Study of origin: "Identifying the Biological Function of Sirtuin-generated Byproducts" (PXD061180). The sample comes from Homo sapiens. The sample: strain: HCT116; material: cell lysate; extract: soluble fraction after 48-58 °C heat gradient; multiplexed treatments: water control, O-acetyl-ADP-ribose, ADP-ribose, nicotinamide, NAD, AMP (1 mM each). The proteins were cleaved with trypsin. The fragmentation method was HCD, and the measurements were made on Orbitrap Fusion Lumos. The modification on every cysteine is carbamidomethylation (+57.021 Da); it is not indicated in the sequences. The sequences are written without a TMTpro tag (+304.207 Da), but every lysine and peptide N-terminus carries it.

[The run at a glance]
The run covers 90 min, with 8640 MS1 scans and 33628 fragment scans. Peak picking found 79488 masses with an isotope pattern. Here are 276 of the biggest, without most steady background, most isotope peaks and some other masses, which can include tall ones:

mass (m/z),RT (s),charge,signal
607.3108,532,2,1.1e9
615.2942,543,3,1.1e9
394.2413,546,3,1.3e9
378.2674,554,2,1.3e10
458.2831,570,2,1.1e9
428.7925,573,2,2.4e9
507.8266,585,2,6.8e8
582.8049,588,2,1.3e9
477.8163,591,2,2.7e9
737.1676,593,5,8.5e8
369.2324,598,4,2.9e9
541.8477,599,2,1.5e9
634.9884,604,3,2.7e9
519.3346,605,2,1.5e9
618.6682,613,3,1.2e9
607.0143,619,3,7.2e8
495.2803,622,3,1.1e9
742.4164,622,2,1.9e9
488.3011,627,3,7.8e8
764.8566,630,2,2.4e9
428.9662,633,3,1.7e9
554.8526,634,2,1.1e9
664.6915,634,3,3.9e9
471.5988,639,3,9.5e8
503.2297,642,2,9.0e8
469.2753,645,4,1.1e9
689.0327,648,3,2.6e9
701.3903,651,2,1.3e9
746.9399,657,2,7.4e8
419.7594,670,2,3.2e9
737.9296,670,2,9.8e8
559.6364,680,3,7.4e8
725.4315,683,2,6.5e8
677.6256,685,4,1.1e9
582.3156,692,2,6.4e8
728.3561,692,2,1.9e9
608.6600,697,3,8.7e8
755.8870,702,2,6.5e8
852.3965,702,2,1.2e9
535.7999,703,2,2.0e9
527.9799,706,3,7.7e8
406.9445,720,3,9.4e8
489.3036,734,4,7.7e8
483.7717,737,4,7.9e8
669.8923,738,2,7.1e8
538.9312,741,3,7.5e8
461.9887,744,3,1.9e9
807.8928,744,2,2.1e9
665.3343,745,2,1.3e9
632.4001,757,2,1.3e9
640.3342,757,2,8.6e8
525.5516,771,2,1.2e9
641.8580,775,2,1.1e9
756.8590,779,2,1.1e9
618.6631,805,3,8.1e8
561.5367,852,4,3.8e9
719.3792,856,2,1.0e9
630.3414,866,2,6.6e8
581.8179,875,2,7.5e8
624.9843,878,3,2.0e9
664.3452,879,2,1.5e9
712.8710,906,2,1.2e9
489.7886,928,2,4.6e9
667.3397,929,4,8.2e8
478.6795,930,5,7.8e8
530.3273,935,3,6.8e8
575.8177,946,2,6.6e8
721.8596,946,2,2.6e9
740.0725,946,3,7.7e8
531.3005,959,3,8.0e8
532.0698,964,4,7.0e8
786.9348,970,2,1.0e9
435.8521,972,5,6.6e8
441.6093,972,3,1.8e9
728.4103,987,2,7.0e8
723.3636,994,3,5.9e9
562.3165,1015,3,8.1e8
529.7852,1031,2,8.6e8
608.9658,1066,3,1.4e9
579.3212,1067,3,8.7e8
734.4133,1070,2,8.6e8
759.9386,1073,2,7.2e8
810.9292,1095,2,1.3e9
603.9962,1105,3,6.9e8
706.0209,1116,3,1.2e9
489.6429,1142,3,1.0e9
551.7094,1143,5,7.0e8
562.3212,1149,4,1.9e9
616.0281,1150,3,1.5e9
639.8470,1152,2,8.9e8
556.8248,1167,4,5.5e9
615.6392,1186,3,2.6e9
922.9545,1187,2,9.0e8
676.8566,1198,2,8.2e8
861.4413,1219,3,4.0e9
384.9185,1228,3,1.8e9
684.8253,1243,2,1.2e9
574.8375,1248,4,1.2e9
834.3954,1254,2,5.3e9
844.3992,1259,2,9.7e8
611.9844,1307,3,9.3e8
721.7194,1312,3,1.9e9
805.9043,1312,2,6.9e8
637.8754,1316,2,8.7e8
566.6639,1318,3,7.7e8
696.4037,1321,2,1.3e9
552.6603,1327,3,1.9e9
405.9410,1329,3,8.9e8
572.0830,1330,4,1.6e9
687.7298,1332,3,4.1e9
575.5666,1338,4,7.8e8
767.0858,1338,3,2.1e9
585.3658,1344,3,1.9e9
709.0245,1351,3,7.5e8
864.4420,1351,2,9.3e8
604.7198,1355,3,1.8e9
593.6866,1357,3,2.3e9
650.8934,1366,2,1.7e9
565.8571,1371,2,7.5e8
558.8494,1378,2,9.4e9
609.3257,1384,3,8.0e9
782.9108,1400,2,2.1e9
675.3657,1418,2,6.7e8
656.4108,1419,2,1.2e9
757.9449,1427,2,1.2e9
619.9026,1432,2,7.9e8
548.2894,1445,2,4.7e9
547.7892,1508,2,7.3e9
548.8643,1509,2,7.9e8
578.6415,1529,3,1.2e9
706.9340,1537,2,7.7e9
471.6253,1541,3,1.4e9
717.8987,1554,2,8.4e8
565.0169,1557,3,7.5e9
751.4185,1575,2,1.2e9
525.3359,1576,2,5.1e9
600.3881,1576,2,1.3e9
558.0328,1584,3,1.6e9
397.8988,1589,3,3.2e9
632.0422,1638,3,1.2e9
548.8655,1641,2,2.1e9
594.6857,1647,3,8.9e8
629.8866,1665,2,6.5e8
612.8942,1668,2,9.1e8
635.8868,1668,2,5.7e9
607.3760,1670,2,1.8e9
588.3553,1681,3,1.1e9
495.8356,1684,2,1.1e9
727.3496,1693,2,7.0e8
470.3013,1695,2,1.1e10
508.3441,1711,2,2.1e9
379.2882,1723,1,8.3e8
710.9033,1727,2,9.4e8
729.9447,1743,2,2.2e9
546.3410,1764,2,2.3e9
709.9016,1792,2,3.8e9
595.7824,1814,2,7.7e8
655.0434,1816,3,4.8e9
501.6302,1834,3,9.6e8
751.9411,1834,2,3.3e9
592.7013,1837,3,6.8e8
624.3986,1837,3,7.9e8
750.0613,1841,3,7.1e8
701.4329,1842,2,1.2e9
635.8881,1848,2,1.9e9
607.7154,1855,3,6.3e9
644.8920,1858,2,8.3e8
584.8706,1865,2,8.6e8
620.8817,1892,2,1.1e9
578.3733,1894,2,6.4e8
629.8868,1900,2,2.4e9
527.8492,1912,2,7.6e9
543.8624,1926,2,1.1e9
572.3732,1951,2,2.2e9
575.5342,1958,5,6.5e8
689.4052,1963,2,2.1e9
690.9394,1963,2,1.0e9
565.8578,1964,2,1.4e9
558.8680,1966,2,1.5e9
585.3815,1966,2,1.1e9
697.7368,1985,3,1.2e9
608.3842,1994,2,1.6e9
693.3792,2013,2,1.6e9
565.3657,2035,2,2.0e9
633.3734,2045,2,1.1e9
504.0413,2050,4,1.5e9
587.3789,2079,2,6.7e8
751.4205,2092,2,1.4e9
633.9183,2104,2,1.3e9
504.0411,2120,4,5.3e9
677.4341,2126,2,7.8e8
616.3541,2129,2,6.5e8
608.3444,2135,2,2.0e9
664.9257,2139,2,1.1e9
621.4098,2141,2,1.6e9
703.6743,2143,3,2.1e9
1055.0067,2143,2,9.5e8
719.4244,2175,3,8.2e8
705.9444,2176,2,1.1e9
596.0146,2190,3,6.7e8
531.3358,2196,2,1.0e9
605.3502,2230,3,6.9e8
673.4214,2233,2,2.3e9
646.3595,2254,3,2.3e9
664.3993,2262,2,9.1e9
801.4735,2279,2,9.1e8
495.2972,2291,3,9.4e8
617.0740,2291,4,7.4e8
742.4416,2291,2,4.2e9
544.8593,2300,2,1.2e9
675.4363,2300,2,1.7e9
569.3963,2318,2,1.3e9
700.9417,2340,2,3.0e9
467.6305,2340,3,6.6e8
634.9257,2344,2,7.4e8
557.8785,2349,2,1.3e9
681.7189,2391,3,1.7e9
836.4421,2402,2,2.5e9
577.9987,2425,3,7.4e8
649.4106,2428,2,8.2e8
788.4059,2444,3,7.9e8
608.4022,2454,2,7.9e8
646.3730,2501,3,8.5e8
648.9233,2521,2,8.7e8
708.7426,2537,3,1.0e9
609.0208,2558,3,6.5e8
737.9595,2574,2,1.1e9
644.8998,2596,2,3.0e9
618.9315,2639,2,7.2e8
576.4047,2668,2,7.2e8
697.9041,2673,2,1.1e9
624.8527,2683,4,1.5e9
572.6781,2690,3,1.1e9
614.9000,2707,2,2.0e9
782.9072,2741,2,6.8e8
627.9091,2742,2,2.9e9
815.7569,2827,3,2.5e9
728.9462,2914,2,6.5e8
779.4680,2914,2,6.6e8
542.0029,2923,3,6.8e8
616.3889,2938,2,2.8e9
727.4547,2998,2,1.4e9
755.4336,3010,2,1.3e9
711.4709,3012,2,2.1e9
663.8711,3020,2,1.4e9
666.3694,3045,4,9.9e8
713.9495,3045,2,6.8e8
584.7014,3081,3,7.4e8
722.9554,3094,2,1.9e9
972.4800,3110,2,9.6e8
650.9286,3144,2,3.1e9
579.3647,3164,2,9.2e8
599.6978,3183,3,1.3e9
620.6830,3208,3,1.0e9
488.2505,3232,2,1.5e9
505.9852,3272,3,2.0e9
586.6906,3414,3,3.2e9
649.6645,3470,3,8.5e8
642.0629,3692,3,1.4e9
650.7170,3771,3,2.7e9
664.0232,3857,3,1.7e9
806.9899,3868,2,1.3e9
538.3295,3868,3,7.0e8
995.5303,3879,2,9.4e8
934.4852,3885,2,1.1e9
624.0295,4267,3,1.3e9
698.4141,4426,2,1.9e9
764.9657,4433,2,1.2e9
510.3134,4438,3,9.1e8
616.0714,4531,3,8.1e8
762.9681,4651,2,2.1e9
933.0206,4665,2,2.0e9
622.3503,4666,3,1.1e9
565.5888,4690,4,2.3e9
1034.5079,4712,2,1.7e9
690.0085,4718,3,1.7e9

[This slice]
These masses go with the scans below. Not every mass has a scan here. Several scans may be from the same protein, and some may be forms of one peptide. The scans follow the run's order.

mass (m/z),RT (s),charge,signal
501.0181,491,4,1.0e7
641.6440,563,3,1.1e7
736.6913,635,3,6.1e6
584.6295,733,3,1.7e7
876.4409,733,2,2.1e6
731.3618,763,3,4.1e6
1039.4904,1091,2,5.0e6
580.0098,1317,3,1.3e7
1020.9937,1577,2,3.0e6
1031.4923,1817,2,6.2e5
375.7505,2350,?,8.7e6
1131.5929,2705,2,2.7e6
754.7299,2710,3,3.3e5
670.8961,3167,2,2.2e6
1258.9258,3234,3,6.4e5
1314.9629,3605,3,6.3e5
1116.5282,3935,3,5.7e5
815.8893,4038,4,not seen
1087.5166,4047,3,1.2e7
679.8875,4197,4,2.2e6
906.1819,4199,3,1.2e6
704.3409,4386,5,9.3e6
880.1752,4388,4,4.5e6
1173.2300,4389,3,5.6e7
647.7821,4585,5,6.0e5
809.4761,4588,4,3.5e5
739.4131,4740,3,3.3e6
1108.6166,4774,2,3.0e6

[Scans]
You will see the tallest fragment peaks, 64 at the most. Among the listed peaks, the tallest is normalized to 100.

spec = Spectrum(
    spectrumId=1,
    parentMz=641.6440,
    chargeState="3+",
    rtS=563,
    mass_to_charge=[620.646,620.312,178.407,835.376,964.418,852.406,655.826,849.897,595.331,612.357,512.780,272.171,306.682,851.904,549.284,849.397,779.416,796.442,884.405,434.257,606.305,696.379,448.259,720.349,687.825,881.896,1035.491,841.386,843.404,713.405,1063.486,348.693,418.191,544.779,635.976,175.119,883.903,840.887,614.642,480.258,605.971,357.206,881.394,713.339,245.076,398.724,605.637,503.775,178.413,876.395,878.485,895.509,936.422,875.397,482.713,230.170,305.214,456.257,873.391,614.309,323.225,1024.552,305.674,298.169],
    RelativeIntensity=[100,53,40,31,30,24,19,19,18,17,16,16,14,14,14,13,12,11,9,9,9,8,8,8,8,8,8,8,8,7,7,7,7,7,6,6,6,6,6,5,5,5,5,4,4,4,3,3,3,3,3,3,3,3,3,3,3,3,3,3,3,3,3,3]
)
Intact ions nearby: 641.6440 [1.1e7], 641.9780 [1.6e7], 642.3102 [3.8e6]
Peptide call: EDGNDEVM[Oxidation]TPSRPR (confidence 99%)
Source protein: NHS-like protein 1 (NHSL1, Q5SYE7)
Explained peaks: 175.119 y1; 272.171 y2; 298.169 y5-NH3++; 305.214 tag ion; 306.682 y5++; 348.693 y6-NH3++; 357.206 y6++; 434.257 b1; 448.259 y8-CH4SO++; 480.258 y8++; 512.780 y9-CH4SO++; 544.779 y9++; 549.284 b2; 595.331 y5-NH3; 606.305 b3; 612.357 y5; 620.312 precursor-CH4SO+++; 620.646 precursor-CH4SO+++ M+1; 635.976 precursor-NH3+++; 655.826 y12-CH4SO++; 687.825 y12++; 696.379 y6-NH3; 713.405 y6; 720.349 b4; 796.442 y7-CH4SO; 835.376 b5; 895.509 y8-CH4SO; 936.422 a6; 964.418 b6; 1024.552 y9-CH4SO; 1035.491 a7; 1063.486 b7

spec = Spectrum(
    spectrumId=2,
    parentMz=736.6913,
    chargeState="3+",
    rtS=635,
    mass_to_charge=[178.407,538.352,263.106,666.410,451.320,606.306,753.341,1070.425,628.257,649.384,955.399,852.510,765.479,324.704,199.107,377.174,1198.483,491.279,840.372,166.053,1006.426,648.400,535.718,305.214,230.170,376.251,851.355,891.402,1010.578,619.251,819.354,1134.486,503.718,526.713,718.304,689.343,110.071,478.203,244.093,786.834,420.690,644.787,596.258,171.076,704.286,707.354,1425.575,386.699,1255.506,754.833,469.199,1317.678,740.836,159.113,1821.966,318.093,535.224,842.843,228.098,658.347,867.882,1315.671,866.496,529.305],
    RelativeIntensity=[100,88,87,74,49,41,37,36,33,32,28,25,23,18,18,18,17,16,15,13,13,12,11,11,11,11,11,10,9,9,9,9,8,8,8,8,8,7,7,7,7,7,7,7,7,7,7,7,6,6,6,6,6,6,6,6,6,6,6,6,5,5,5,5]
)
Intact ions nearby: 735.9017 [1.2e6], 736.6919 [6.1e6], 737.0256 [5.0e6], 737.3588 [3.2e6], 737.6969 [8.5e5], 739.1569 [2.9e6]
Peptide call: ADDM[Oxidation]SDDQGTSVQSK (confidence 99%)
Source protein: Chromatin assembly factor 1 subunit A (CHAF1A, Q13111)
Explained peaks: 244.093 internal DQ; 305.214 tag ion; 318.093 internal SDD; 324.704 y3-H2O++; 376.251 b1; 451.320 y1; 491.279 b2; 538.352 y2; 606.306 b3; 648.400 y3-H2O; 649.384 y3-NH3; 666.410 y3; 689.343 b4-CH4SO; 753.341 b4; 765.479 y4; 840.372 b5; 852.510 y5; 891.402 b6-CH4SO; 955.399 b6; 1006.426 b7-CH4SO; 1010.578 y7; 1070.425 b7; 1134.486 b8-CH4SO; 1198.483 b8; 1255.506 b9; 1425.575 b11-H2O

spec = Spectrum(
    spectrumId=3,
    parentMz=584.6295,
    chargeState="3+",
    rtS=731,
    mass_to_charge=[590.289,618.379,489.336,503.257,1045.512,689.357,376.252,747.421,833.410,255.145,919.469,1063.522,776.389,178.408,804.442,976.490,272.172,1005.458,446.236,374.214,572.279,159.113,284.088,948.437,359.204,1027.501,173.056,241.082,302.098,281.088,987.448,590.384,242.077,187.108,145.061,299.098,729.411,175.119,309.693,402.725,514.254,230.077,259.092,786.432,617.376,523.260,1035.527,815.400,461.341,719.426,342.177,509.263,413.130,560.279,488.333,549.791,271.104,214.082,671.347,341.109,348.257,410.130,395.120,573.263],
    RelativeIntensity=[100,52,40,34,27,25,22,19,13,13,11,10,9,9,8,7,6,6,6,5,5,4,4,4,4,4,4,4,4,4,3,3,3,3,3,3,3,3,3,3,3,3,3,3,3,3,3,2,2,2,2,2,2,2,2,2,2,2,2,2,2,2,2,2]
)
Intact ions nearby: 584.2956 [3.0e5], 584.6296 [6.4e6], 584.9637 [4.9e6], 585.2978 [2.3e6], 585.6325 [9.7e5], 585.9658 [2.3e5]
Peptide call: ALEEGDGSVSGSSPR (confidence 99%)
Source protein: Formin-binding protein 4 (FNBP4, Q8N3X1)
Explained peaks: 145.061 internal GS; 159.113 internal SV-CO; 173.056 internal GD; 175.119 y1; 187.108 internal SV; 230.077 internal GDG; 241.082 internal EE-H2O; 255.145 y2-NH3; 259.092 internal EE; 272.172 y2; 284.088 internal EGD-H2O; 302.098 internal EGD; 342.177 y3-NH3; 348.257 a1; 359.204 y3; 376.252 b1; 446.236 y4; 461.341 a2; 489.336 b2; 503.257 y5; 572.279 y6-H2O; 573.263 y6-NH3; 590.289 y6; 590.384 a3; 618.379 b3; 671.347 y7-H2O; 689.357 y7; 719.426 a4; 729.411 b4-H2O; 747.421 b4; 776.389 y8; 786.432 b5-H2O; 804.442 b5; 815.400 y9-H2O; 833.410 y9; 919.469 b6; 948.437 y10; 976.490 b7; 987.448 y11-H2O; 1005.458 y11; 1035.527 a8; 1045.512 b8-H2O; 1063.522 b8

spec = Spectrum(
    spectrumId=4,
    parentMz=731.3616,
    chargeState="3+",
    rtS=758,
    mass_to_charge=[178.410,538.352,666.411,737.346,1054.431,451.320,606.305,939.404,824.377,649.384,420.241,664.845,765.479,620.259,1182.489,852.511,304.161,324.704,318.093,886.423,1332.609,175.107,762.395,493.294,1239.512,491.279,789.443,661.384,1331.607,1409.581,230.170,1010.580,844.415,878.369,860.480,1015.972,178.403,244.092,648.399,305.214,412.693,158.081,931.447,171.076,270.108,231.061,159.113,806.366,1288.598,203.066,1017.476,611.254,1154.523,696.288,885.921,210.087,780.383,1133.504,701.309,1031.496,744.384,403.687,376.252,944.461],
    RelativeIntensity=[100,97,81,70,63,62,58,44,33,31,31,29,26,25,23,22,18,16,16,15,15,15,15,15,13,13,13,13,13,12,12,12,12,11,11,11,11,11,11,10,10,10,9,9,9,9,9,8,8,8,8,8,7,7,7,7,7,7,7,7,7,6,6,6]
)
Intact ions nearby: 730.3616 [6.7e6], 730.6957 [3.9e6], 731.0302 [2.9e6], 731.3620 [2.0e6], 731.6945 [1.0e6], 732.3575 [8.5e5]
Relative to scan 2, the neutral mass is about 15.99 Da lighter. The peaks in common include scan 2's b2, b3, y1, y2, y3, y4, y5 and y7. Shifted by that mass: that scan's b4 to 737.346, b5 to 824.377, b6 to 939.404, b7 to 1054.431, b8 to 1182.489.
Peptide call: ADDMSDDQGTSVQSK (confidence 99%)
Source protein: Chromatin assembly factor 1 subunit A (CHAF1A, Q13111)
Explained peaks: 203.066 internal SD; 231.061 internal DD; 244.092 internal DQ; 305.214 tag ion; 318.093 internal SDD; 324.704 y3-H2O++; 376.252 b1; 451.320 y1; 491.279 b2; 538.352 y2; 606.305 b3; 648.399 y3-H2O; 649.384 y3-NH3; 666.411 y3; 737.346 b4; 765.479 y4; 806.366 b5-H2O; 824.377 b5; 852.511 y5; 939.404 b6; 1010.580 y7; 1054.431 b7; 1182.489 b8; 1239.512 b9; 1409.581 b11-H2O

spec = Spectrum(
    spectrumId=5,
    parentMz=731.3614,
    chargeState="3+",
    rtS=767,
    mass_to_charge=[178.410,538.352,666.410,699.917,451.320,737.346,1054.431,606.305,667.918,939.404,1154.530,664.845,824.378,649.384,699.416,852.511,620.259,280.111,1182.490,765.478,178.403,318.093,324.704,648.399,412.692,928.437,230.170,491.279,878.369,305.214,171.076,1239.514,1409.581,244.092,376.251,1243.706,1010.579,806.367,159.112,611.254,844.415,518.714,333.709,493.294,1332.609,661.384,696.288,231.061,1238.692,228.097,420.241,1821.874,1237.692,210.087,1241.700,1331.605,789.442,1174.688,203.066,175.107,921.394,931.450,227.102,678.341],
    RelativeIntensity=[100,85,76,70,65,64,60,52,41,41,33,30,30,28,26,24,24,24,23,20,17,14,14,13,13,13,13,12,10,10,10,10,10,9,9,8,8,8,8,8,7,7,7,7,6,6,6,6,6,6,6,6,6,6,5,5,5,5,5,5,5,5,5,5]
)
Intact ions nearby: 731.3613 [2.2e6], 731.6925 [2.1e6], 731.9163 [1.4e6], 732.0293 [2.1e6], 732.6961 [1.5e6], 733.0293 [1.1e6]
The same precursor as scan 4 and at about the same time. Recurring here: scan 4's b8, b9, y1, y2, y3, y4, y5 and y7.
Peptide call: ADDMSDDQGTSVQSK (confidence 99%)
Source protein: Chromatin assembly factor 1 subunit A (CHAF1A, Q13111)
Explained peaks: 203.066 internal SD; 231.061 internal DD; 244.092 internal DQ; 305.214 tag ion; 318.093 internal SDD; 324.704 y3-H2O++; 333.709 y3++; 376.251 b1; 451.320 y1; 491.279 b2; 538.352 y2; 606.305 b3; 648.399 y3-H2O; 649.384 y3-NH3; 666.410 y3; 737.346 b4; 765.478 y4; 806.367 b5-H2O; 824.378 b5; 852.511 y5; 921.394 b6-H2O; 939.404 b6; 1010.579 y7; 1054.431 b7; 1182.490 b8; 1239.514 b9; 1409.581 b11-H2O

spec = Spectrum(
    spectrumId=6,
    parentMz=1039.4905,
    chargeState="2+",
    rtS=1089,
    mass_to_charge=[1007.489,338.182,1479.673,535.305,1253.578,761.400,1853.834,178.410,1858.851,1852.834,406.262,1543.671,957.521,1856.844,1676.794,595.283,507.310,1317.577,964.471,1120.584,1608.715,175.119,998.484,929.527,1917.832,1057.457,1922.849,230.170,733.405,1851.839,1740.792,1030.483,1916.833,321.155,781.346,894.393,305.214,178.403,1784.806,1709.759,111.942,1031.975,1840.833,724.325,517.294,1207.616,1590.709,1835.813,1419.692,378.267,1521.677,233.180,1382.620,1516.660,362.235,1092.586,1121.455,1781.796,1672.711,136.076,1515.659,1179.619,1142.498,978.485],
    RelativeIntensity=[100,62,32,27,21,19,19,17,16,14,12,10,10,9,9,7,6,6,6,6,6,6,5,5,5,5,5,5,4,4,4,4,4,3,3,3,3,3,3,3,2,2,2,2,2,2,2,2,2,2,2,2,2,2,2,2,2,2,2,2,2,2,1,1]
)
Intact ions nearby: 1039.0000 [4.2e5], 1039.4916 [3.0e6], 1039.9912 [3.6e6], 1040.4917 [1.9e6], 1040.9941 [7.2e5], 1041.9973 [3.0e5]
Peptide call: TEPEPVYSM[Oxidation]EAADYR (confidence 99%)
Source protein: Src substrate cortactin (CTTN, Q14247)
Explained peaks: 136.076 immonium Y; 175.119 y1; 305.214 tag ion; 321.155 y2-NH3; 338.182 y2; 378.267 a1; 406.262 b1; 507.310 a2; 517.294 b2-H2O; 535.305 b2; 595.283 y5; 724.325 y6; 733.405 a4; 761.400 b4; 894.393 y8-CH4SO; 929.527 a6; 957.521 b6; 1007.489 precursor-CH4SO++; 1030.483 precursor-H2O++; 1057.457 y9-CH4SO; 1092.586 a7; 1120.584 b7; 1121.455 y9; 1179.619 a8; 1207.616 b8; 1253.578 y11-CH4SO; 1317.577 y11; 1382.620 y12-CH4SO; 1419.692 b10-CH4SO; 1479.673 y13-CH4SO; 1543.671 y13; 1608.715 y14-CH4SO; 1672.711 y14; 1676.794 b13-CH4SO; 1740.792 b13

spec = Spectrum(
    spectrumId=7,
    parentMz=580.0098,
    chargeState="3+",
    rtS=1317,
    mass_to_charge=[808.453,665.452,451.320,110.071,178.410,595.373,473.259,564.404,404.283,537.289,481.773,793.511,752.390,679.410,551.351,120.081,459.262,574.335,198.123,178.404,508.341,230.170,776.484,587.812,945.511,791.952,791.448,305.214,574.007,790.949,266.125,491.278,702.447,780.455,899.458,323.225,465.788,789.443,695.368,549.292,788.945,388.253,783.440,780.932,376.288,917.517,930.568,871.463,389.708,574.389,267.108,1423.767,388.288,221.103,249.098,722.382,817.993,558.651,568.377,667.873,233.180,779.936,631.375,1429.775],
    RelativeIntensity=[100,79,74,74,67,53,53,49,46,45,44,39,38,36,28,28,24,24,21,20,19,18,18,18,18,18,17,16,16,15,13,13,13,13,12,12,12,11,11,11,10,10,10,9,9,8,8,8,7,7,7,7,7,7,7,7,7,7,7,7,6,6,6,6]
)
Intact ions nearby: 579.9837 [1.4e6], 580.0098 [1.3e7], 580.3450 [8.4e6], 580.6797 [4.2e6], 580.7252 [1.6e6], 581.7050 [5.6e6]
Peptide call: VFQEHQTLK (confidence 99%)
Source protein: Src substrate cortactin (CTTN, Q14247)
Explained peaks: 110.071 immonium H; 120.081 immonium F; 249.098 internal EH-H2O; 266.125 internal HQ; 267.108 internal EH; 305.214 tag ion; 376.288 a1; 388.253 y4-H2O++; 404.283 b1; 451.320 y1; 465.788 y5++; 473.259 b5++; 537.289 b6++; 551.351 b2; 564.404 y2; 574.007 precursor-H2O+++; 574.335 precursor-NH3+++; 587.812 b7++; 665.452 y3; 667.873 y8++; 679.410 b3; 776.484 y4-NH3; 780.455 a4; 793.511 y4; 808.453 b4; 917.517 a5; 930.568 y5; 945.511 b5

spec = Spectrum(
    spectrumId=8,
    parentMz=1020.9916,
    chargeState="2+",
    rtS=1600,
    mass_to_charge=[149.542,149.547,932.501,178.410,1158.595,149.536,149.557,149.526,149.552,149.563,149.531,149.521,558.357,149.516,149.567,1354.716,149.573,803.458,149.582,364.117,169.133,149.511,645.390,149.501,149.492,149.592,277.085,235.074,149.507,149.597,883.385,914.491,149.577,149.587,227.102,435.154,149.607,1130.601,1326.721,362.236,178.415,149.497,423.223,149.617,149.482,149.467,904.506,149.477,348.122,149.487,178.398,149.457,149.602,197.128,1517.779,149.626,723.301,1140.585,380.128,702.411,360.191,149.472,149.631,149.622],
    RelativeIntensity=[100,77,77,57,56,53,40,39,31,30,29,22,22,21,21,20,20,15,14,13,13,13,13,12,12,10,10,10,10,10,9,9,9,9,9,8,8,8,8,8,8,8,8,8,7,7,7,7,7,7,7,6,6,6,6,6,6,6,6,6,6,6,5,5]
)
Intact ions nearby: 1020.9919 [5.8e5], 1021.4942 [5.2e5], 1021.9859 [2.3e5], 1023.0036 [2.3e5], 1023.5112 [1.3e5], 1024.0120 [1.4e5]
Peptide call: GPVSGTEPEPVYSM[Oxidation]EAA (confidence 99%)
Source protein: Src substrate cortactin (CTTN, Q14247)
Explained peaks: 348.122 internal M[Oxidation]EA; 360.191 internal PVY; 362.236 b1; 364.117 internal SM[Oxidation]E; 423.223 internal PEPV; 435.154 internal SM[Oxidation]EA; 558.357 b3; 645.390 b4; 702.411 b5; 723.301 internal PVYSM[Oxidation]E; 803.458 b6; 883.385 y8; 904.506 a7; 914.491 b7-H2O; 932.501 b7; 1130.601 a9; 1140.585 b9-H2O; 1158.595 b9; 1326.721 a11; 1354.716 b11; 1517.779 b12

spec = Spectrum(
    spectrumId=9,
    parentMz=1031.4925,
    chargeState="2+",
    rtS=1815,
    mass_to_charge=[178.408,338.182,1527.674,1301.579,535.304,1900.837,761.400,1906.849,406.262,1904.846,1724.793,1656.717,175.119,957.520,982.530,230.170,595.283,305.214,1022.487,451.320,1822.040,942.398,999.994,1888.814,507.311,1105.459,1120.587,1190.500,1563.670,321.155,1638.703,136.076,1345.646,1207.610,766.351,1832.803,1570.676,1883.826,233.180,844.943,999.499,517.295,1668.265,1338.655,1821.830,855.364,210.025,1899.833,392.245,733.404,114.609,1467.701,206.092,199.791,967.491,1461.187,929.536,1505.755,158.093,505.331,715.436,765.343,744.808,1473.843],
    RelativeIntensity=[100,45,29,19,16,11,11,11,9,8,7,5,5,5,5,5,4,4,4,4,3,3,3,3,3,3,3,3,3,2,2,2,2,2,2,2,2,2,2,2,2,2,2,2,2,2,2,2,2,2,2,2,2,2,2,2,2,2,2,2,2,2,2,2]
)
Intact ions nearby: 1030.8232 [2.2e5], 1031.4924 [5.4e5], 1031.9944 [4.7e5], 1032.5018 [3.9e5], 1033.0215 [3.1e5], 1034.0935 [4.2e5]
Against scan 6, the neutral mass is about 16.00 Da lighter. The peaks in common include scan 6's b2, b4, b6, b7, b8, y1, y2 and y5. Shifted by that mass: that scan's b13 to 1724.793, y9 to 1105.459, y11 to 1301.579, y13 to 1527.674, y14 to 1656.717.
Peptide call: TEPEPVYSMEAADYR (confidence 99%)
Source protein: Src substrate cortactin (CTTN, Q14247)
Explained peaks: 136.076 immonium Y; 158.093 y1-NH3; 175.119 y1; 305.214 tag ion; 321.155 y2-NH3; 338.182 y2; 406.262 b1; 507.311 a2; 517.295 b2-H2O; 535.304 b2; 595.283 y5; 733.404 a4; 761.400 b4; 855.364 y7; 942.398 y8; 957.520 b6; 1022.487 precursor-H2O++; 1105.459 y9; 1120.587 b7; 1207.610 b8; 1301.579 y11; 1338.655 b9; 1467.701 b10; 1527.674 y13; 1638.703 y14-H2O; 1656.717 y14; 1724.793 b13

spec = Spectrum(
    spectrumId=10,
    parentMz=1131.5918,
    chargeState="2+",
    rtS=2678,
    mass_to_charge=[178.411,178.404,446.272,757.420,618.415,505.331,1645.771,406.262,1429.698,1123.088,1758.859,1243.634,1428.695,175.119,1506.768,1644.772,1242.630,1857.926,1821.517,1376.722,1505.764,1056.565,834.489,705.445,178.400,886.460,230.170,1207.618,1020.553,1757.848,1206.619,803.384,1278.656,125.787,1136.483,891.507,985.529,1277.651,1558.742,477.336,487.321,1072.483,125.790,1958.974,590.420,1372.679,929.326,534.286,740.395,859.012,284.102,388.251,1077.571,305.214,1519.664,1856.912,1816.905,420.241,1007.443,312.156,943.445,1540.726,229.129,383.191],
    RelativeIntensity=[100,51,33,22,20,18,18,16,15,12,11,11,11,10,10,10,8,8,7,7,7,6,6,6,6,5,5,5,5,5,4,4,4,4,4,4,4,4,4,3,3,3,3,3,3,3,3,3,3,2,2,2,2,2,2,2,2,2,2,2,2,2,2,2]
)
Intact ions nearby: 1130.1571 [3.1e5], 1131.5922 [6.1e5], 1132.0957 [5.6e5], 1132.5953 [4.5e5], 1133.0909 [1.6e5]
Peptide call: TVISEGEGEAVEPVDSIAR (confidence 99%)
Source protein: NHS-like protein 1 (NHSL1, Q5SYE7)
Explained peaks: 175.119 y1; 229.129 y2-NH3; 305.214 tag ion; 312.156 internal PVD; 406.262 b1; 446.272 y4; 477.336 a2; 487.321 b2-H2O; 505.331 b2; 590.420 a3; 618.415 b3; 705.445 b4; 740.395 y7-NH3; 757.420 y7; 834.489 b5; 886.460 y8; 891.507 b6; 985.529 y9; 1020.553 b7; 1056.565 y10; 1077.571 b8; 1123.088 precursor-NH3++; 1206.619 b9; 1207.618 b9 M+1; 1242.630 y12; 1243.634 y12 M+1; 1277.651 b10; 1278.656 b10 M+1; 1376.722 b11; 1428.695 y14; 1429.698 y14 M+1; 1505.764 b12; 1506.768 b12 M+1; 1644.772 y16; 1645.771 y16 M+1; 1757.848 y17; 1816.905 b15; 1856.912 y18

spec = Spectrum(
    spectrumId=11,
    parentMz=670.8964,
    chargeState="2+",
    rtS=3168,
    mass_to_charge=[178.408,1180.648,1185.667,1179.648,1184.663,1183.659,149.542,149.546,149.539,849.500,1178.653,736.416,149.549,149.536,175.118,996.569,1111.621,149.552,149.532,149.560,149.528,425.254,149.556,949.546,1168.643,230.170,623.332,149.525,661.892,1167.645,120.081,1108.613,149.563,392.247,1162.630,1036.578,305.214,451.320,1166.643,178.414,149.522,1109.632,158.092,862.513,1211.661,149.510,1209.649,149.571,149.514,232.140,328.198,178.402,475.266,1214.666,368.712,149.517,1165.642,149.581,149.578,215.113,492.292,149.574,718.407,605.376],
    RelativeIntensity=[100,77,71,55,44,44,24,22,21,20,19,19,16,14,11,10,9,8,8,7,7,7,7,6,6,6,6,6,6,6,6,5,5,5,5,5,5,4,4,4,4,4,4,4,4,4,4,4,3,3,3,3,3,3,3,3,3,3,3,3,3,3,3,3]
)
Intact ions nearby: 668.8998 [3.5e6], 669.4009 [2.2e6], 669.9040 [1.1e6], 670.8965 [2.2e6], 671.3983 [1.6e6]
Peptide call: SSGSILFLGR (confidence 99%)
Source protein: Leukocyte elastase inhibitor (SERPINB1, P30740)
Explained peaks: 120.081 immonium F; 158.092 y1-NH3; 175.118 y1; 215.113 y2-NH3; 232.140 y2; 305.214 tag ion; 328.198 y3-NH3; 392.247 b1; 475.266 y4-NH3; 492.292 y4; 605.376 y5; 623.332 b4; 661.892 precursor-H2O++; 718.407 b5-H2O; 736.416 b5; 849.500 b6; 862.513 y8; 949.546 y9; 996.569 b7

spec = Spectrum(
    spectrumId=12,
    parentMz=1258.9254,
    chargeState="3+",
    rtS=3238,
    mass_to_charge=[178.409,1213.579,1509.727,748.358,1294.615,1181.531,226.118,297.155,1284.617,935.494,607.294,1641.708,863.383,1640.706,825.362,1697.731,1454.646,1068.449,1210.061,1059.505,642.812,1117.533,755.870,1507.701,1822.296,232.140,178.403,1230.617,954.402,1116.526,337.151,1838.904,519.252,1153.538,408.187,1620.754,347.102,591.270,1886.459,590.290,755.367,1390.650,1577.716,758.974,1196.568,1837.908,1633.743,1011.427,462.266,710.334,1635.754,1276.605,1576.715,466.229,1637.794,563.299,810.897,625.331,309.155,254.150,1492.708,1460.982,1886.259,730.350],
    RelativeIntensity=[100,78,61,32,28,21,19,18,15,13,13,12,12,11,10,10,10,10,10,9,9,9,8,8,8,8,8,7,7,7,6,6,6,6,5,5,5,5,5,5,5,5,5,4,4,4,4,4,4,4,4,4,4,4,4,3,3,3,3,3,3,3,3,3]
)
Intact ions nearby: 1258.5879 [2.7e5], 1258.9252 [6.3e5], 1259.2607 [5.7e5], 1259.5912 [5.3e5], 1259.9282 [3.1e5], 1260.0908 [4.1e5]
Peptide call: EEM[Oxidation]DEGGLLCGEGPAASLQPQAPGPVDGTASAEGR selected as M+1 (confidence 99%)
Source protein: NHS-like protein 1 (NHSL1, Q5SYE7)
Explained peaks: 226.118 internal QP; 232.140 y2; 254.150 internal GPV; 297.155 internal PQA; 347.102 internal CGE; 466.229 internal PGPVD; 519.252 y5; 563.299 b2; 590.290 y6; 607.294 y13++; 642.812 y14++; 710.334 b3; 730.350 y8-H2O; 748.358 y8; 755.367 y16++; 755.870 y16++ M+1; 825.362 b4; 863.383 y9; 954.402 b5; 1011.427 b6; 1059.505 y11; 1068.449 b7; 1116.526 y12; 1117.533 b8-CH4SO; 1153.538 a8; 1181.531 b8; 1213.579 y13; 1230.617 b9-CH4SO; 1276.605 b9-H2O; 1284.617 y14; 1294.615 b9; 1390.650 b10-CH4SO; 1454.646 b10; 1492.708 y16-NH3; 1509.727 y16; 1576.715 b12-CH4SO; 1577.716 b12-CH4SO M+1; 1620.754 y17-NH3; 1633.743 b13-CH4SO; 1637.794 y17; 1640.706 b12; 1641.708 b12 M+1; 1697.731 b13; 1837.908 y19; 1838.904 y19 M+1

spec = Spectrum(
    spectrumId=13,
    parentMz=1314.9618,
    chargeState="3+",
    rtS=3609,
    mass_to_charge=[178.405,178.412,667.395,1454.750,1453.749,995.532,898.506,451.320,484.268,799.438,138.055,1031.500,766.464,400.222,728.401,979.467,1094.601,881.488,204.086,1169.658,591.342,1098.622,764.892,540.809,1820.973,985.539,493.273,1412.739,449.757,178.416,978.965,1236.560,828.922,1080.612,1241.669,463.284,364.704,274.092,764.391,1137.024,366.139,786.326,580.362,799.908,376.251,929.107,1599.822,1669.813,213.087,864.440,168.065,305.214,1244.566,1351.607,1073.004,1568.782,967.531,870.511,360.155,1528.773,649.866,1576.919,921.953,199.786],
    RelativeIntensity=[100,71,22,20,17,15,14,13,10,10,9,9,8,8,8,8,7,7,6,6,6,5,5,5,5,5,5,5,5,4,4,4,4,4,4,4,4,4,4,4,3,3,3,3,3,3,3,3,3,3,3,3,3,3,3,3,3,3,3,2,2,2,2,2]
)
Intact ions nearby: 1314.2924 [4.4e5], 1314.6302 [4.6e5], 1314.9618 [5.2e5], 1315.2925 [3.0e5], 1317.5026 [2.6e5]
Peptide call: ASAGHAVSIAQDDAGADDWETDPDFVNDVSEK selected as M+2 (confidence 99%)
Source protein: Src substrate cortactin (CTTN, Q14247)
Explained peaks: 213.087 internal DP; 305.214 tag ion; 360.155 internal PDF; 364.704 b5++; 376.251 b1; 400.222 b6++; 449.757 b7++; 451.320 y1; 463.284 b2; 484.268 b8-H2O++; 493.273 b8++; 540.809 b9-H2O++; 580.362 y2; 591.342 b4; 667.395 y3; 728.401 b5; 764.391 b13++; 764.892 b13++ M+1; 766.464 y4; 799.438 b6; 799.908 b14++; 870.511 a7; 881.488 y5; 898.506 b7; 967.531 b8-H2O; 978.965 b18++; 979.467 b18++ M+1; 985.539 b8; 995.532 y6; 1080.612 b9-H2O; 1094.601 y7; 1098.622 b9; 1169.658 b10; 1241.669 y8; 1244.566 b22++; 1412.739 b12; 1453.749 y10; 1454.750 y10 M+1; 1568.782 y11; 1669.813 y12

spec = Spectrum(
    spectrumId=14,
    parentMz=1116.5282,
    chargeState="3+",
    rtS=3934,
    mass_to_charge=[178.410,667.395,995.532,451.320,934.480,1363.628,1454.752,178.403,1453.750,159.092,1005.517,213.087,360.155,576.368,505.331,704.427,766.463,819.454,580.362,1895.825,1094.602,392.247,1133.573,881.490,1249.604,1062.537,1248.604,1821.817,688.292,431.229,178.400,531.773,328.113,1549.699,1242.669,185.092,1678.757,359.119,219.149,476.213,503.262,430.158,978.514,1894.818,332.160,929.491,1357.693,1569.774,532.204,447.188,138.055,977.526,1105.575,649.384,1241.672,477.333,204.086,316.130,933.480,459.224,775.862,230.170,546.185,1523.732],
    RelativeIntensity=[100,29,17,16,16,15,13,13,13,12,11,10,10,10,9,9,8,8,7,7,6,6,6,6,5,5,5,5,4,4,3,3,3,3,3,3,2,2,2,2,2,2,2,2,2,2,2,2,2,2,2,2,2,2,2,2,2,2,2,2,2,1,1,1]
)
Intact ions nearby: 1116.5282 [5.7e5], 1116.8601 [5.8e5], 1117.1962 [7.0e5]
Peptide call: SIAQDDAGADDWETDPDFVNDVSEK (confidence 99%)
Source protein: Src substrate cortactin (CTTN, Q14247)
Explained peaks: 159.092 immonium W; 185.092 internal DP-CO; 213.087 internal DP; 316.130 internal WE; 328.113 internal DPD; 359.119 internal QDD; 360.155 internal PDF; 392.247 b1; 430.158 internal AQDD; 451.320 y1; 459.224 internal PDFV; 476.213 internal DFVN; 477.333 a2; 505.331 b2; 532.204 internal DWET; 546.185 internal DDWE; 576.368 b3; 580.362 y2; 649.384 y3-H2O; 667.395 y3; 688.292 internal PDFVND; 704.427 b4; 766.463 y4; 819.454 b5; 881.490 y5; 934.480 b6; 977.526 y6-H2O; 978.514 y6-NH3; 995.532 y6; 1005.517 b7; 1062.537 b8; 1094.602 y7; 1105.575 a9; 1133.573 b9; 1241.672 y8; 1242.669 y8 M+1; 1248.604 b10; 1249.604 b10 M+1; 1363.628 b11; 1453.750 y10; 1454.752 y10 M+1; 1549.699 b12; 1678.757 b13; 1894.818 b15

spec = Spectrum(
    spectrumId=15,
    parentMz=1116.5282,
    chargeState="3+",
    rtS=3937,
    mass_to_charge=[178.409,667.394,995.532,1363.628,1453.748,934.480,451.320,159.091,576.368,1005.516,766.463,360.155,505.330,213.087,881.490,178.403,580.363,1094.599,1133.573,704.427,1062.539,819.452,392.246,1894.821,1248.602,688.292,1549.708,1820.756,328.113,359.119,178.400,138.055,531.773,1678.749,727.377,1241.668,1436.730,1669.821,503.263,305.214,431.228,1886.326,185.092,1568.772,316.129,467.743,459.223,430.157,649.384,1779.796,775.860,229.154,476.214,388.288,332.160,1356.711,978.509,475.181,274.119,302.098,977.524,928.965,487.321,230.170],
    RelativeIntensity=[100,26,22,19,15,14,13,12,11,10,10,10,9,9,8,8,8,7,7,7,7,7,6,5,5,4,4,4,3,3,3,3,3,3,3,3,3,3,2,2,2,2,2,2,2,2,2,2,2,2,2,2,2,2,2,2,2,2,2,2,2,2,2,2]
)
The same precursor as scan 14 and at about the same time. The peaks in common include scan 14's y2, y3, y4, y5, y6, y7, y8 and y10.
Peptide call: SIAQDDAGADDWETDPDFVNDVSEK (confidence 99%)
Source protein: Src substrate cortactin (CTTN, Q14247)
Explained peaks: 159.091 immonium W; 185.092 internal DP-CO; 213.087 internal DP; 302.098 internal DDA; 305.214 tag ion; 316.129 internal WE; 328.113 internal DPD; 359.119 internal QDD; 360.155 internal PDF; 392.246 b1; 430.157 internal AQDD; 451.320 y1; 459.223 internal PDFV; 475.181 internal DPDF; 476.214 internal DFVN; 487.321 b2-H2O; 505.330 b2; 576.368 b3; 580.363 y2; 649.384 y3-H2O; 667.394 y3; 688.292 internal PDFVND; 704.427 b4; 727.377 y10++; 766.463 y4; 819.452 b5; 881.490 y5; 934.480 b6; 977.524 y6-H2O; 978.509 y6-NH3; 995.532 y6; 1005.516 b7; 1062.539 b8; 1094.599 y7; 1133.573 b9; 1241.668 y8; 1248.602 b10; 1363.628 b11; 1436.730 y10-NH3; 1453.748 y10; 1549.708 b12; 1568.772 y11; 1669.821 y12; 1678.749 b13; 1779.796 b14; 1894.821 b15

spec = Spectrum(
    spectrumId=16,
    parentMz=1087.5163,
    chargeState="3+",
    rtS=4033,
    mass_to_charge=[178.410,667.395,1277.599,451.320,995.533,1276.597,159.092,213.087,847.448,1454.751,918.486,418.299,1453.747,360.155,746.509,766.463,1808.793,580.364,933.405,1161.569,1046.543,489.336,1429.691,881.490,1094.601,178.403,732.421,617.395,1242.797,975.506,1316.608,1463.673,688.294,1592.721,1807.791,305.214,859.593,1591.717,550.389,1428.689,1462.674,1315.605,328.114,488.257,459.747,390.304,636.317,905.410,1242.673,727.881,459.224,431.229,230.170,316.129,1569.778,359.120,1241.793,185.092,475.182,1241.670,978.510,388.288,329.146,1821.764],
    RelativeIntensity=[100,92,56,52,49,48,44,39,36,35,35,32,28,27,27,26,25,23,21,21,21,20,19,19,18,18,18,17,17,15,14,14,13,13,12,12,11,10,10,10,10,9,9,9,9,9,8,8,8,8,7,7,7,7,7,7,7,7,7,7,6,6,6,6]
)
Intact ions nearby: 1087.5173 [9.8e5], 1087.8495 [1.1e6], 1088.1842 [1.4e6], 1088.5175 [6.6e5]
Against scan 14, the neutral mass is about 87.04 Da lighter. Shared peaks include scan 14's y2, y3, y4, y5, y6, y7, y8 and y10. Shifted by that mass: that scan's b2 to 418.299 (b1 here), b3 to 489.336 (b2 here), b4 to 617.395 (b3 here), b5 to 732.421 (b4 here), b6 to 847.448 (b5 here).
Peptide call: IAQDDAGADDWETDPDFVNDVSEK (confidence 99%)
Source protein: Src substrate cortactin (CTTN, Q14247)
Explained peaks: 159.092 immonium W; 185.092 internal DP-CO; 213.087 internal DP; 305.214 tag ion; 316.129 internal WE; 328.114 internal DPD; 329.146 internal VND; 359.120 internal QDD; 360.155 internal PDF; 390.304 a1; 418.299 b1; 451.320 y1; 459.224 internal PDFV; 475.182 internal DPDF; 489.336 b2; 580.364 y2; 617.395 b3; 667.395 y3; 688.294 internal PDFVND; 732.421 b4; 766.463 y4; 847.448 b5; 881.490 y5; 918.486 b6; 975.506 b7; 978.510 y6-NH3; 995.533 y6; 1046.543 b8; 1094.601 y7; 1161.569 b9; 1241.670 y8; 1242.673 y8 M+1; 1276.597 b10; 1277.599 b10 M+1; 1453.747 y10; 1454.751 y10 M+1; 1462.674 b11; 1463.673 b11 M+1; 1591.717 b12; 1592.721 b12 M+1; 1807.791 b14; 1808.793 b14 M+1

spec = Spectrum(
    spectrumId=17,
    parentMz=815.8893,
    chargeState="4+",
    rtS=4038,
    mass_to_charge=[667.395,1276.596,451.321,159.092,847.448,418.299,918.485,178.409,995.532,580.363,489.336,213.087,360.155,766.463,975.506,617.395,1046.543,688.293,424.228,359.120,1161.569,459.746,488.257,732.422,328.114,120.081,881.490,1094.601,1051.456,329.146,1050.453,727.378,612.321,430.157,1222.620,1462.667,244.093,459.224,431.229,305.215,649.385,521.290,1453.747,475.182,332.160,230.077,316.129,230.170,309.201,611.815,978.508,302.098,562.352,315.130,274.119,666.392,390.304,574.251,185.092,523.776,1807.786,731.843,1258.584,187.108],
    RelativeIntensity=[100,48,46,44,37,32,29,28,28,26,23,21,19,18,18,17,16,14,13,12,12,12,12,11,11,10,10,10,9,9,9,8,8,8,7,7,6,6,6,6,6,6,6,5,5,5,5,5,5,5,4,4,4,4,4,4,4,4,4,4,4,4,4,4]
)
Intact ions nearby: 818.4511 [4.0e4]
The same neutral mass as scan 16, at another charge and at about the same time. Recurring here: scan 16's y1, y2, y3, y4, y5, y6, y7 and y10.
Peptide call: IAQDDAGADDWETDPDFVNDVSEK (confidence 99%)
Source protein: Src substrate cortactin (CTTN, Q14247)
Explained peaks: 120.081 immonium F; 159.092 immonium W; 185.092 internal DP-CO; 187.108 internal VS; 213.087 internal DP; 230.077 internal ND; 244.093 internal QD; 302.098 internal DDA; 305.215 tag ion; 315.130 internal AQD; 316.129 internal WE; 328.114 internal DPD; 329.146 internal VND; 359.120 internal QDD; 360.155 internal PDF; 390.304 a1; 418.299 b1; 430.157 internal AQDD; 451.321 y1; 459.224 internal PDFV; 475.182 internal DPDF; 489.336 b2; 562.352 y2-H2O; 580.363 y2; 617.395 b3; 649.385 y3-H2O; 667.395 y3; 688.293 internal PDFVND; 727.378 y10++; 732.422 b4; 766.463 y4; 847.448 b5; 881.490 y5; 918.485 b6; 975.506 b7; 978.508 y6-NH3; 995.532 y6; 1046.543 b8; 1094.601 y7; 1161.569 b9; 1258.584 b10-H2O; 1276.596 b10; 1453.747 y10; 1462.667 b11; 1807.786 b14

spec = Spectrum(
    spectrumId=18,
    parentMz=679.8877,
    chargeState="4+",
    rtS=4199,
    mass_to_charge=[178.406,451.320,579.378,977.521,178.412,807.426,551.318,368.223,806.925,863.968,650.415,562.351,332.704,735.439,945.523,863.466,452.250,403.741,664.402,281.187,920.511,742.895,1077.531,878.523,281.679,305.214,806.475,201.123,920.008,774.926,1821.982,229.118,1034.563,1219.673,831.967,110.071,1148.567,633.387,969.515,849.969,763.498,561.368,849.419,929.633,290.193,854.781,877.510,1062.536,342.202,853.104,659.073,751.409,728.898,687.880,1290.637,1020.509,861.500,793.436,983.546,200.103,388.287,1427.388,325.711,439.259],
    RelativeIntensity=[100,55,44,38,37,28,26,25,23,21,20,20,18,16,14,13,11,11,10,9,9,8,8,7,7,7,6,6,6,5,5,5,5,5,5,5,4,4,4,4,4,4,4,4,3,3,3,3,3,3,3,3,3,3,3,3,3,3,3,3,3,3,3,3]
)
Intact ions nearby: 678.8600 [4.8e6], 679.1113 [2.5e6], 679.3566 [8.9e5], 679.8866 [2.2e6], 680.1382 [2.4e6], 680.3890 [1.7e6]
Peptide call: M[Oxidation]VLAAAGGVEHQQLLDLAQK (confidence 99%)
Source protein: Cytochrome b-c1 complex subunit 1, mitochondrial (UQCRC1, P31930)
Explained peaks: 110.071 immonium H; 200.103 internal AQ; 201.123 internal VE-CO; 229.118 internal VE; 281.679 y2-NH3++; 290.193 y2++; 305.214 tag ion; 325.711 y3++; 342.202 internal LLD; 451.320 y1; 452.250 b1; 551.318 b2; 561.368 y2-H2O; 562.351 y2-NH3; 579.378 y2; 633.387 y3-NH3; 650.415 y3; 664.402 b3; 735.439 b4; 742.895 b12++; 763.498 y4; 806.475 b5; 806.925 b13++; 807.426 b13++ M+1; 861.500 y5-NH3; 863.466 b14++; 863.968 b14++ M+1; 877.510 b6; 878.523 y5; 920.008 b15++; 920.511 y14++; 977.521 b16++; 1219.673 b10; 1821.982 b15-NH3

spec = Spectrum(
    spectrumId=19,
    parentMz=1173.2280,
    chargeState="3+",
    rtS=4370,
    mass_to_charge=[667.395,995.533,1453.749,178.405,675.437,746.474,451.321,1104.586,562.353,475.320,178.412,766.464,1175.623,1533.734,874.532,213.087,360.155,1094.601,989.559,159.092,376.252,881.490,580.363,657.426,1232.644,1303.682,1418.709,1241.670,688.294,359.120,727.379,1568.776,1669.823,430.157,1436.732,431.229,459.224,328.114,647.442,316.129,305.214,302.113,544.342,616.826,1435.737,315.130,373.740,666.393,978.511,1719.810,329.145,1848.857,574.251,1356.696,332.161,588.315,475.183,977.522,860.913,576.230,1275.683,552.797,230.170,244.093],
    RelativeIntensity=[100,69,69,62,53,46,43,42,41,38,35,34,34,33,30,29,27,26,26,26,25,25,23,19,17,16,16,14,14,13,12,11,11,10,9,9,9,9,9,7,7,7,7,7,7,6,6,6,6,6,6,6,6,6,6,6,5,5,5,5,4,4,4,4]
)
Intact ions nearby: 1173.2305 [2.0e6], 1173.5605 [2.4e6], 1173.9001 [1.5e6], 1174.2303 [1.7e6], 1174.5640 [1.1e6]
Compared with scan 14, this peptide measures about 170.10 Da heavier. The peaks in common include scan 14's y2, y3, y4, y5, y6, y7, y8 and y10. Moved by the same mass: that scan's b1 to 562.353 (b3 here), b2 to 675.437 (b4 here), b3 to 746.474 (b5 here), b4 to 874.532 (b6 here), b5 to 989.559 (b7 here).
Peptide call: AVSIAQDDAGADDWETDPDFVNDVSEK (confidence 99%)
Source protein: Src substrate cortactin (CTTN, Q14247)
Explained peaks: 159.092 immonium W; 213.087 internal DP; 244.093 internal QD; 302.113 internal DW; 305.214 tag ion; 315.130 internal AQD; 316.129 internal WE; 328.114 internal DPD; 329.145 internal VND; 359.120 internal QDD; 360.155 internal PDF; 376.252 b1; 430.157 internal AQDD; 451.321 y1; 459.224 internal PDFV; 475.183 internal DPDF; 475.320 b2; 544.342 b3-H2O; 562.353 b3; 580.363 y2; 647.442 a4; 657.426 b4-H2O; 667.395 y3; 675.437 b4; 688.294 internal PDFVND; 727.379 y10++; 746.474 b5; 766.464 y4; 874.532 b6; 881.490 y5; 977.522 y6-H2O; 978.511 y6-NH3; 989.559 b7; 995.533 y6; 1094.601 y7; 1104.586 b8; 1175.623 b9; 1232.644 b10; 1241.670 y8; 1275.683 a11; 1303.682 b11; 1356.696 y9; 1418.709 b12; 1435.737 y10-H2O; 1436.732 y10-NH3; 1453.749 y10; 1533.734 b13; 1568.776 y11; 1669.823 y12; 1719.810 b14; 1848.857 b15

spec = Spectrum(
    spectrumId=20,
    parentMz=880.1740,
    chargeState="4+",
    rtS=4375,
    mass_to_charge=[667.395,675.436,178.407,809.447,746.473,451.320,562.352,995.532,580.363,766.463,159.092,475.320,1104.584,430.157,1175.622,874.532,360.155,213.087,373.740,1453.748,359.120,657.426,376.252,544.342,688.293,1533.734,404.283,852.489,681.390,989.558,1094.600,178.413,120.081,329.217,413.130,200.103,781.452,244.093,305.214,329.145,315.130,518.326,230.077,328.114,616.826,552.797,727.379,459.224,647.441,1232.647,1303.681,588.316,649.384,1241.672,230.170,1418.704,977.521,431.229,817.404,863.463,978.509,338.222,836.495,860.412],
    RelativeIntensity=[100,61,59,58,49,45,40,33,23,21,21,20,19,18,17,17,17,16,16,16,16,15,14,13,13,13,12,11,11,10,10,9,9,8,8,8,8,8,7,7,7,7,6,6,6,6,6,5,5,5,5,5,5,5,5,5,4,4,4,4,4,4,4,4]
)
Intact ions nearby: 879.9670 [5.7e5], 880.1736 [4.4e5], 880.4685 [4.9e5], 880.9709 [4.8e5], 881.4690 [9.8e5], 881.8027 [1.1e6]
Same neutral mass as scan 19, in a different charge state and at about the same time. Shared peaks include that scan's y2, y3, y4, y6, y7, y8, y10 and y10++.
Peptide call: AVSIAQDDAGADDWETDPDFVNDVSEK (confidence 99%)
Source protein: Src substrate cortactin (CTTN, Q14247)
Explained peaks: 120.081 immonium F; 159.092 immonium W; 200.103 internal AQ; 213.087 internal DP; 230.077 internal ND; 244.093 internal QD; 305.214 tag ion; 315.130 internal AQD; 328.114 internal DPD; 329.145 internal VND; 359.120 internal QDD; 360.155 internal PDF; 376.252 b1; 430.157 internal AQDD; 451.320 y1; 459.224 internal PDFV; 475.320 b2; 544.342 b3-H2O; 562.352 b3; 580.363 y2; 647.441 a4; 649.384 y3-H2O; 657.426 b4-H2O; 667.395 y3; 675.436 b4; 688.293 internal PDFVND; 727.379 y10++; 746.473 b5; 766.463 y4; 874.532 b6; 977.521 y6-H2O; 978.509 y6-NH3; 989.558 b7; 995.532 y6; 1094.600 y7; 1104.584 b8; 1175.622 b9; 1232.647 b10; 1241.672 y8; 1303.681 b11; 1418.704 b12; 1453.748 y10; 1533.734 b13

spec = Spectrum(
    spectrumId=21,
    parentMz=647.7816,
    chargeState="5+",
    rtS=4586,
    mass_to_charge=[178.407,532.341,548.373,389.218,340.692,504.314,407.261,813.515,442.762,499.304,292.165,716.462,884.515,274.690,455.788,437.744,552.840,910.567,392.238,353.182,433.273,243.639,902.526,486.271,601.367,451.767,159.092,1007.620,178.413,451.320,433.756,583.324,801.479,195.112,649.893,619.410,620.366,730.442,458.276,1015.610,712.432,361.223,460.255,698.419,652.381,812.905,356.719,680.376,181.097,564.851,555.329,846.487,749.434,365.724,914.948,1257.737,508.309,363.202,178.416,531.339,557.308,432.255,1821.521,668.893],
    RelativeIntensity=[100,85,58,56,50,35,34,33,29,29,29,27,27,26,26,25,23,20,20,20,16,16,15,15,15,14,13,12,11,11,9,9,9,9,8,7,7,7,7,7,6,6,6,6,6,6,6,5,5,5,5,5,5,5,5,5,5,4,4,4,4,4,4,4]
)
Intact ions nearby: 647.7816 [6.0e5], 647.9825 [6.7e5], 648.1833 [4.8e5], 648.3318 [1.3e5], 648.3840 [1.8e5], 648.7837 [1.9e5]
Peptide call: GAVPTATIIEPPPPPPPPPPPPPPAPK (confidence 99%)
Source protein: Formin-binding protein 4 (FNBP4, Q8N3X1)
Explained peaks: 195.112 internal PP; 274.690 y2++; 292.165 internal PPP; 363.202 internal PPPA; 389.218 internal PPPP; 407.261 y5++; 433.273 b2; 451.320 y1; 455.788 y6++; 460.255 internal PPPPA; 486.271 internal PPPPP; 504.314 y7++; 532.341 b3; 548.373 y2; 552.840 y8++; 557.308 internal PPPPPA; 583.324 internal PPPPPP; 601.367 y9++; 619.410 y3; 649.893 y10++; 698.419 y11++; 712.432 b5-H2O; 716.462 y4; 730.442 b5; 801.479 b6; 813.515 y5; 884.515 b7-H2O; 902.526 b7; 910.567 y6; 1007.620 y7; 1015.610 b8; 1257.737 b10

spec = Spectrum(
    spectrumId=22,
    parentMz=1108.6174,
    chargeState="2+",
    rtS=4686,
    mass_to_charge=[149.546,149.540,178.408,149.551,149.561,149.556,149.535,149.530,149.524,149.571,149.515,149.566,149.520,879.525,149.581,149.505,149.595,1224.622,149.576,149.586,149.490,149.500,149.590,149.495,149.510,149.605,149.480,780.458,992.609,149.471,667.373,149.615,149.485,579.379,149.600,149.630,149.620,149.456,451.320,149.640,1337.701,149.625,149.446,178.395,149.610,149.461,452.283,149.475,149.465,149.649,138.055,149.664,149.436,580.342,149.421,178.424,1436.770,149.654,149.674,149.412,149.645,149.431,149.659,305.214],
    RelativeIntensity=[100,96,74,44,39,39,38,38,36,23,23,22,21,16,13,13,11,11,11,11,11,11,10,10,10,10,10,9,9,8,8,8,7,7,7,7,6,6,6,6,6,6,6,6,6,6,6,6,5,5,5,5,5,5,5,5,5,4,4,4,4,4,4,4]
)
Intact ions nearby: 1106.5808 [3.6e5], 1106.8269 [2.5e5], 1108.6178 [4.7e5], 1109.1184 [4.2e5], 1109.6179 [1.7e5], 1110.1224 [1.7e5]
Peptide call: FQSIVIGCALEDQK (confidence 90%)
Source protein: BAG family molecular chaperone regulator 2 (BAG2, O95816)
Explained peaks: 305.214 tag ion; 451.320 y1; 452.283 b1; 579.379 y2; 580.342 b2; 667.373 b3; 780.458 b4; 879.525 b5; 992.609 b6; 1224.622 y8; 1337.701 y9; 1436.770 y10

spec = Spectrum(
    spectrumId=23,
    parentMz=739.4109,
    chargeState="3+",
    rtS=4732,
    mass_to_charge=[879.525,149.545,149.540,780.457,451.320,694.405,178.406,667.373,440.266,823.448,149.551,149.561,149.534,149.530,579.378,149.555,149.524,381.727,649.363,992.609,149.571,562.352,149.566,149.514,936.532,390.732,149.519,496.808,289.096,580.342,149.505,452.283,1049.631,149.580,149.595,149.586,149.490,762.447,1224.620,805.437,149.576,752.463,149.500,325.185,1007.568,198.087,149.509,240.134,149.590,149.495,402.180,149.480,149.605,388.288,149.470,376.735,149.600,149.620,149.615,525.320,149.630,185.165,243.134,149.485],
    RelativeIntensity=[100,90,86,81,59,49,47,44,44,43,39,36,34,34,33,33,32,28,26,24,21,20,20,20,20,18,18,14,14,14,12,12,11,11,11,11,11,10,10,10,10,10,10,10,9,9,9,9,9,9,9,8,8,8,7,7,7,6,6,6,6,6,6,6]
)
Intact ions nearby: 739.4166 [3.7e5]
Same neutral mass as scan 22, at another charge. Recurring here: scan 22's b2, b3, b4, b5, b6, y1, y2 and y8.
Peptide call: FQSIVIGCALEDQK (confidence 99%)
Source protein: BAG family molecular chaperone regulator 2 (BAG2, O95816)
Explained peaks: 289.096 internal GCA; 402.180 internal IGCA; 451.320 y1; 452.283 b1; 562.352 y2-NH3; 579.378 y2; 580.342 b2; 649.363 b3-H2O; 667.373 b3; 694.405 y3; 752.463 a4; 762.447 b4-H2O; 780.457 b4; 805.437 y4-H2O; 823.448 y4; 879.525 b5; 936.532 y5; 992.609 b6; 1007.568 y6; 1049.631 b7; 1224.620 y8

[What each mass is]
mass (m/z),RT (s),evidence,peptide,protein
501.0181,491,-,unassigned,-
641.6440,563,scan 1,EDGNDEVM[Oxidation]TPSRPR,NHSL1
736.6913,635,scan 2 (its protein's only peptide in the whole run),ADDM[Oxidation]SDDQGTSVQSK,CHAF1A (rests on one peptide)
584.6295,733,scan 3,ALEEGDGSVSGSSPR,FNBP4
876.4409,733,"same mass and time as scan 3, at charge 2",ALEEGDGSVSGSSPR,FNBP4
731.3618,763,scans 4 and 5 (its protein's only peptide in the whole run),ADDMSDDQGTSVQSK,CHAF1A (rests on one peptide)
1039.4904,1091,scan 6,TEPEPVYSM[Oxidation]EAADYR,CTTN
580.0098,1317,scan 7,VFQEHQTLK,CTTN
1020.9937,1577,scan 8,GPVSGTEPEPVYSM[Oxidation]EAA,CTTN
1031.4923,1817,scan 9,TEPEPVYSMEAADYR,CTTN
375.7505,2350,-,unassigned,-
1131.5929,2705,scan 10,TVISEGEGEAVEPVDSIAR,NHSL1
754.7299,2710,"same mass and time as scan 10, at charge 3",TVISEGEGEAVEPVDSIAR,NHSL1
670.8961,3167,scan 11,SSGSILFLGR,SERPINB1
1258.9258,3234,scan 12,EEM[Oxidation]DEGGLLCGEGPAASLQPQAPGPVDGTASAEGR selected as M+1,NHSL1
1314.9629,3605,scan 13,ASAGHAVSIAQDDAGADDWETDPDFVNDVSEK selected as M+2,CTTN
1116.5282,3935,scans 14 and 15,SIAQDDAGADDWETDPDFVNDVSEK,CTTN
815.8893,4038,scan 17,IAQDDAGADDWETDPDFVNDVSEK,CTTN
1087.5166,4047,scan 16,IAQDDAGADDWETDPDFVNDVSEK,CTTN
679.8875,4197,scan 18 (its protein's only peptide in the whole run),M[Oxidation]VLAAAGGVEHQQLLDLAQK,UQCRC1 (rests on one peptide)
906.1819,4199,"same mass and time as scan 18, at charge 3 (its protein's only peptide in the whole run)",M[Oxidation]VLAAAGGVEHQQLLDLAQK,UQCRC1 (rests on one peptide)
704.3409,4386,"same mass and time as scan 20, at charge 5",AVSIAQDDAGADDWETDPDFVNDVSEK,CTTN
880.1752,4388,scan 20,AVSIAQDDAGADDWETDPDFVNDVSEK,CTTN
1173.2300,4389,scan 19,AVSIAQDDAGADDWETDPDFVNDVSEK,CTTN
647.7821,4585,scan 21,GAVPTATIIEPPPPPPPPPPPPPPAPK,FNBP4
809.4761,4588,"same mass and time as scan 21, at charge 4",GAVPTATIIEPPPPPPPPPPPPPPAPK,FNBP4
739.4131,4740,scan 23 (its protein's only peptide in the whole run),FQSIVIGCALEDQK,BAG2 (rests on one peptide)
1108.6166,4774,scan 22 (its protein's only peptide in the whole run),FQSIVIGCALEDQK,BAG2 (rests on one peptide)

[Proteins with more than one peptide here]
- Scans 1, 10 and 12: 3 peptides of NHS-like protein 1 (NHSL1, Q5SYE7). These scans cover residues 1342-1355, 1527-1545 and 1562-1596 of its 1610 residues.
- Scans 3 and 21: 2 peptides of Formin-binding protein 4 (FNBP4, Q8N3X1). These scans cover residues 420-434 and 895-921 of its 1017 residues.
- Scans 6, 7, 8, 9, 13, 14, 15, 16, 17, 19 and 20: 7 peptides of Src substrate cortactin (CTTN, Q14247). These scans cover residues 4-35, 62-70 and 435-454 of its 550 residues.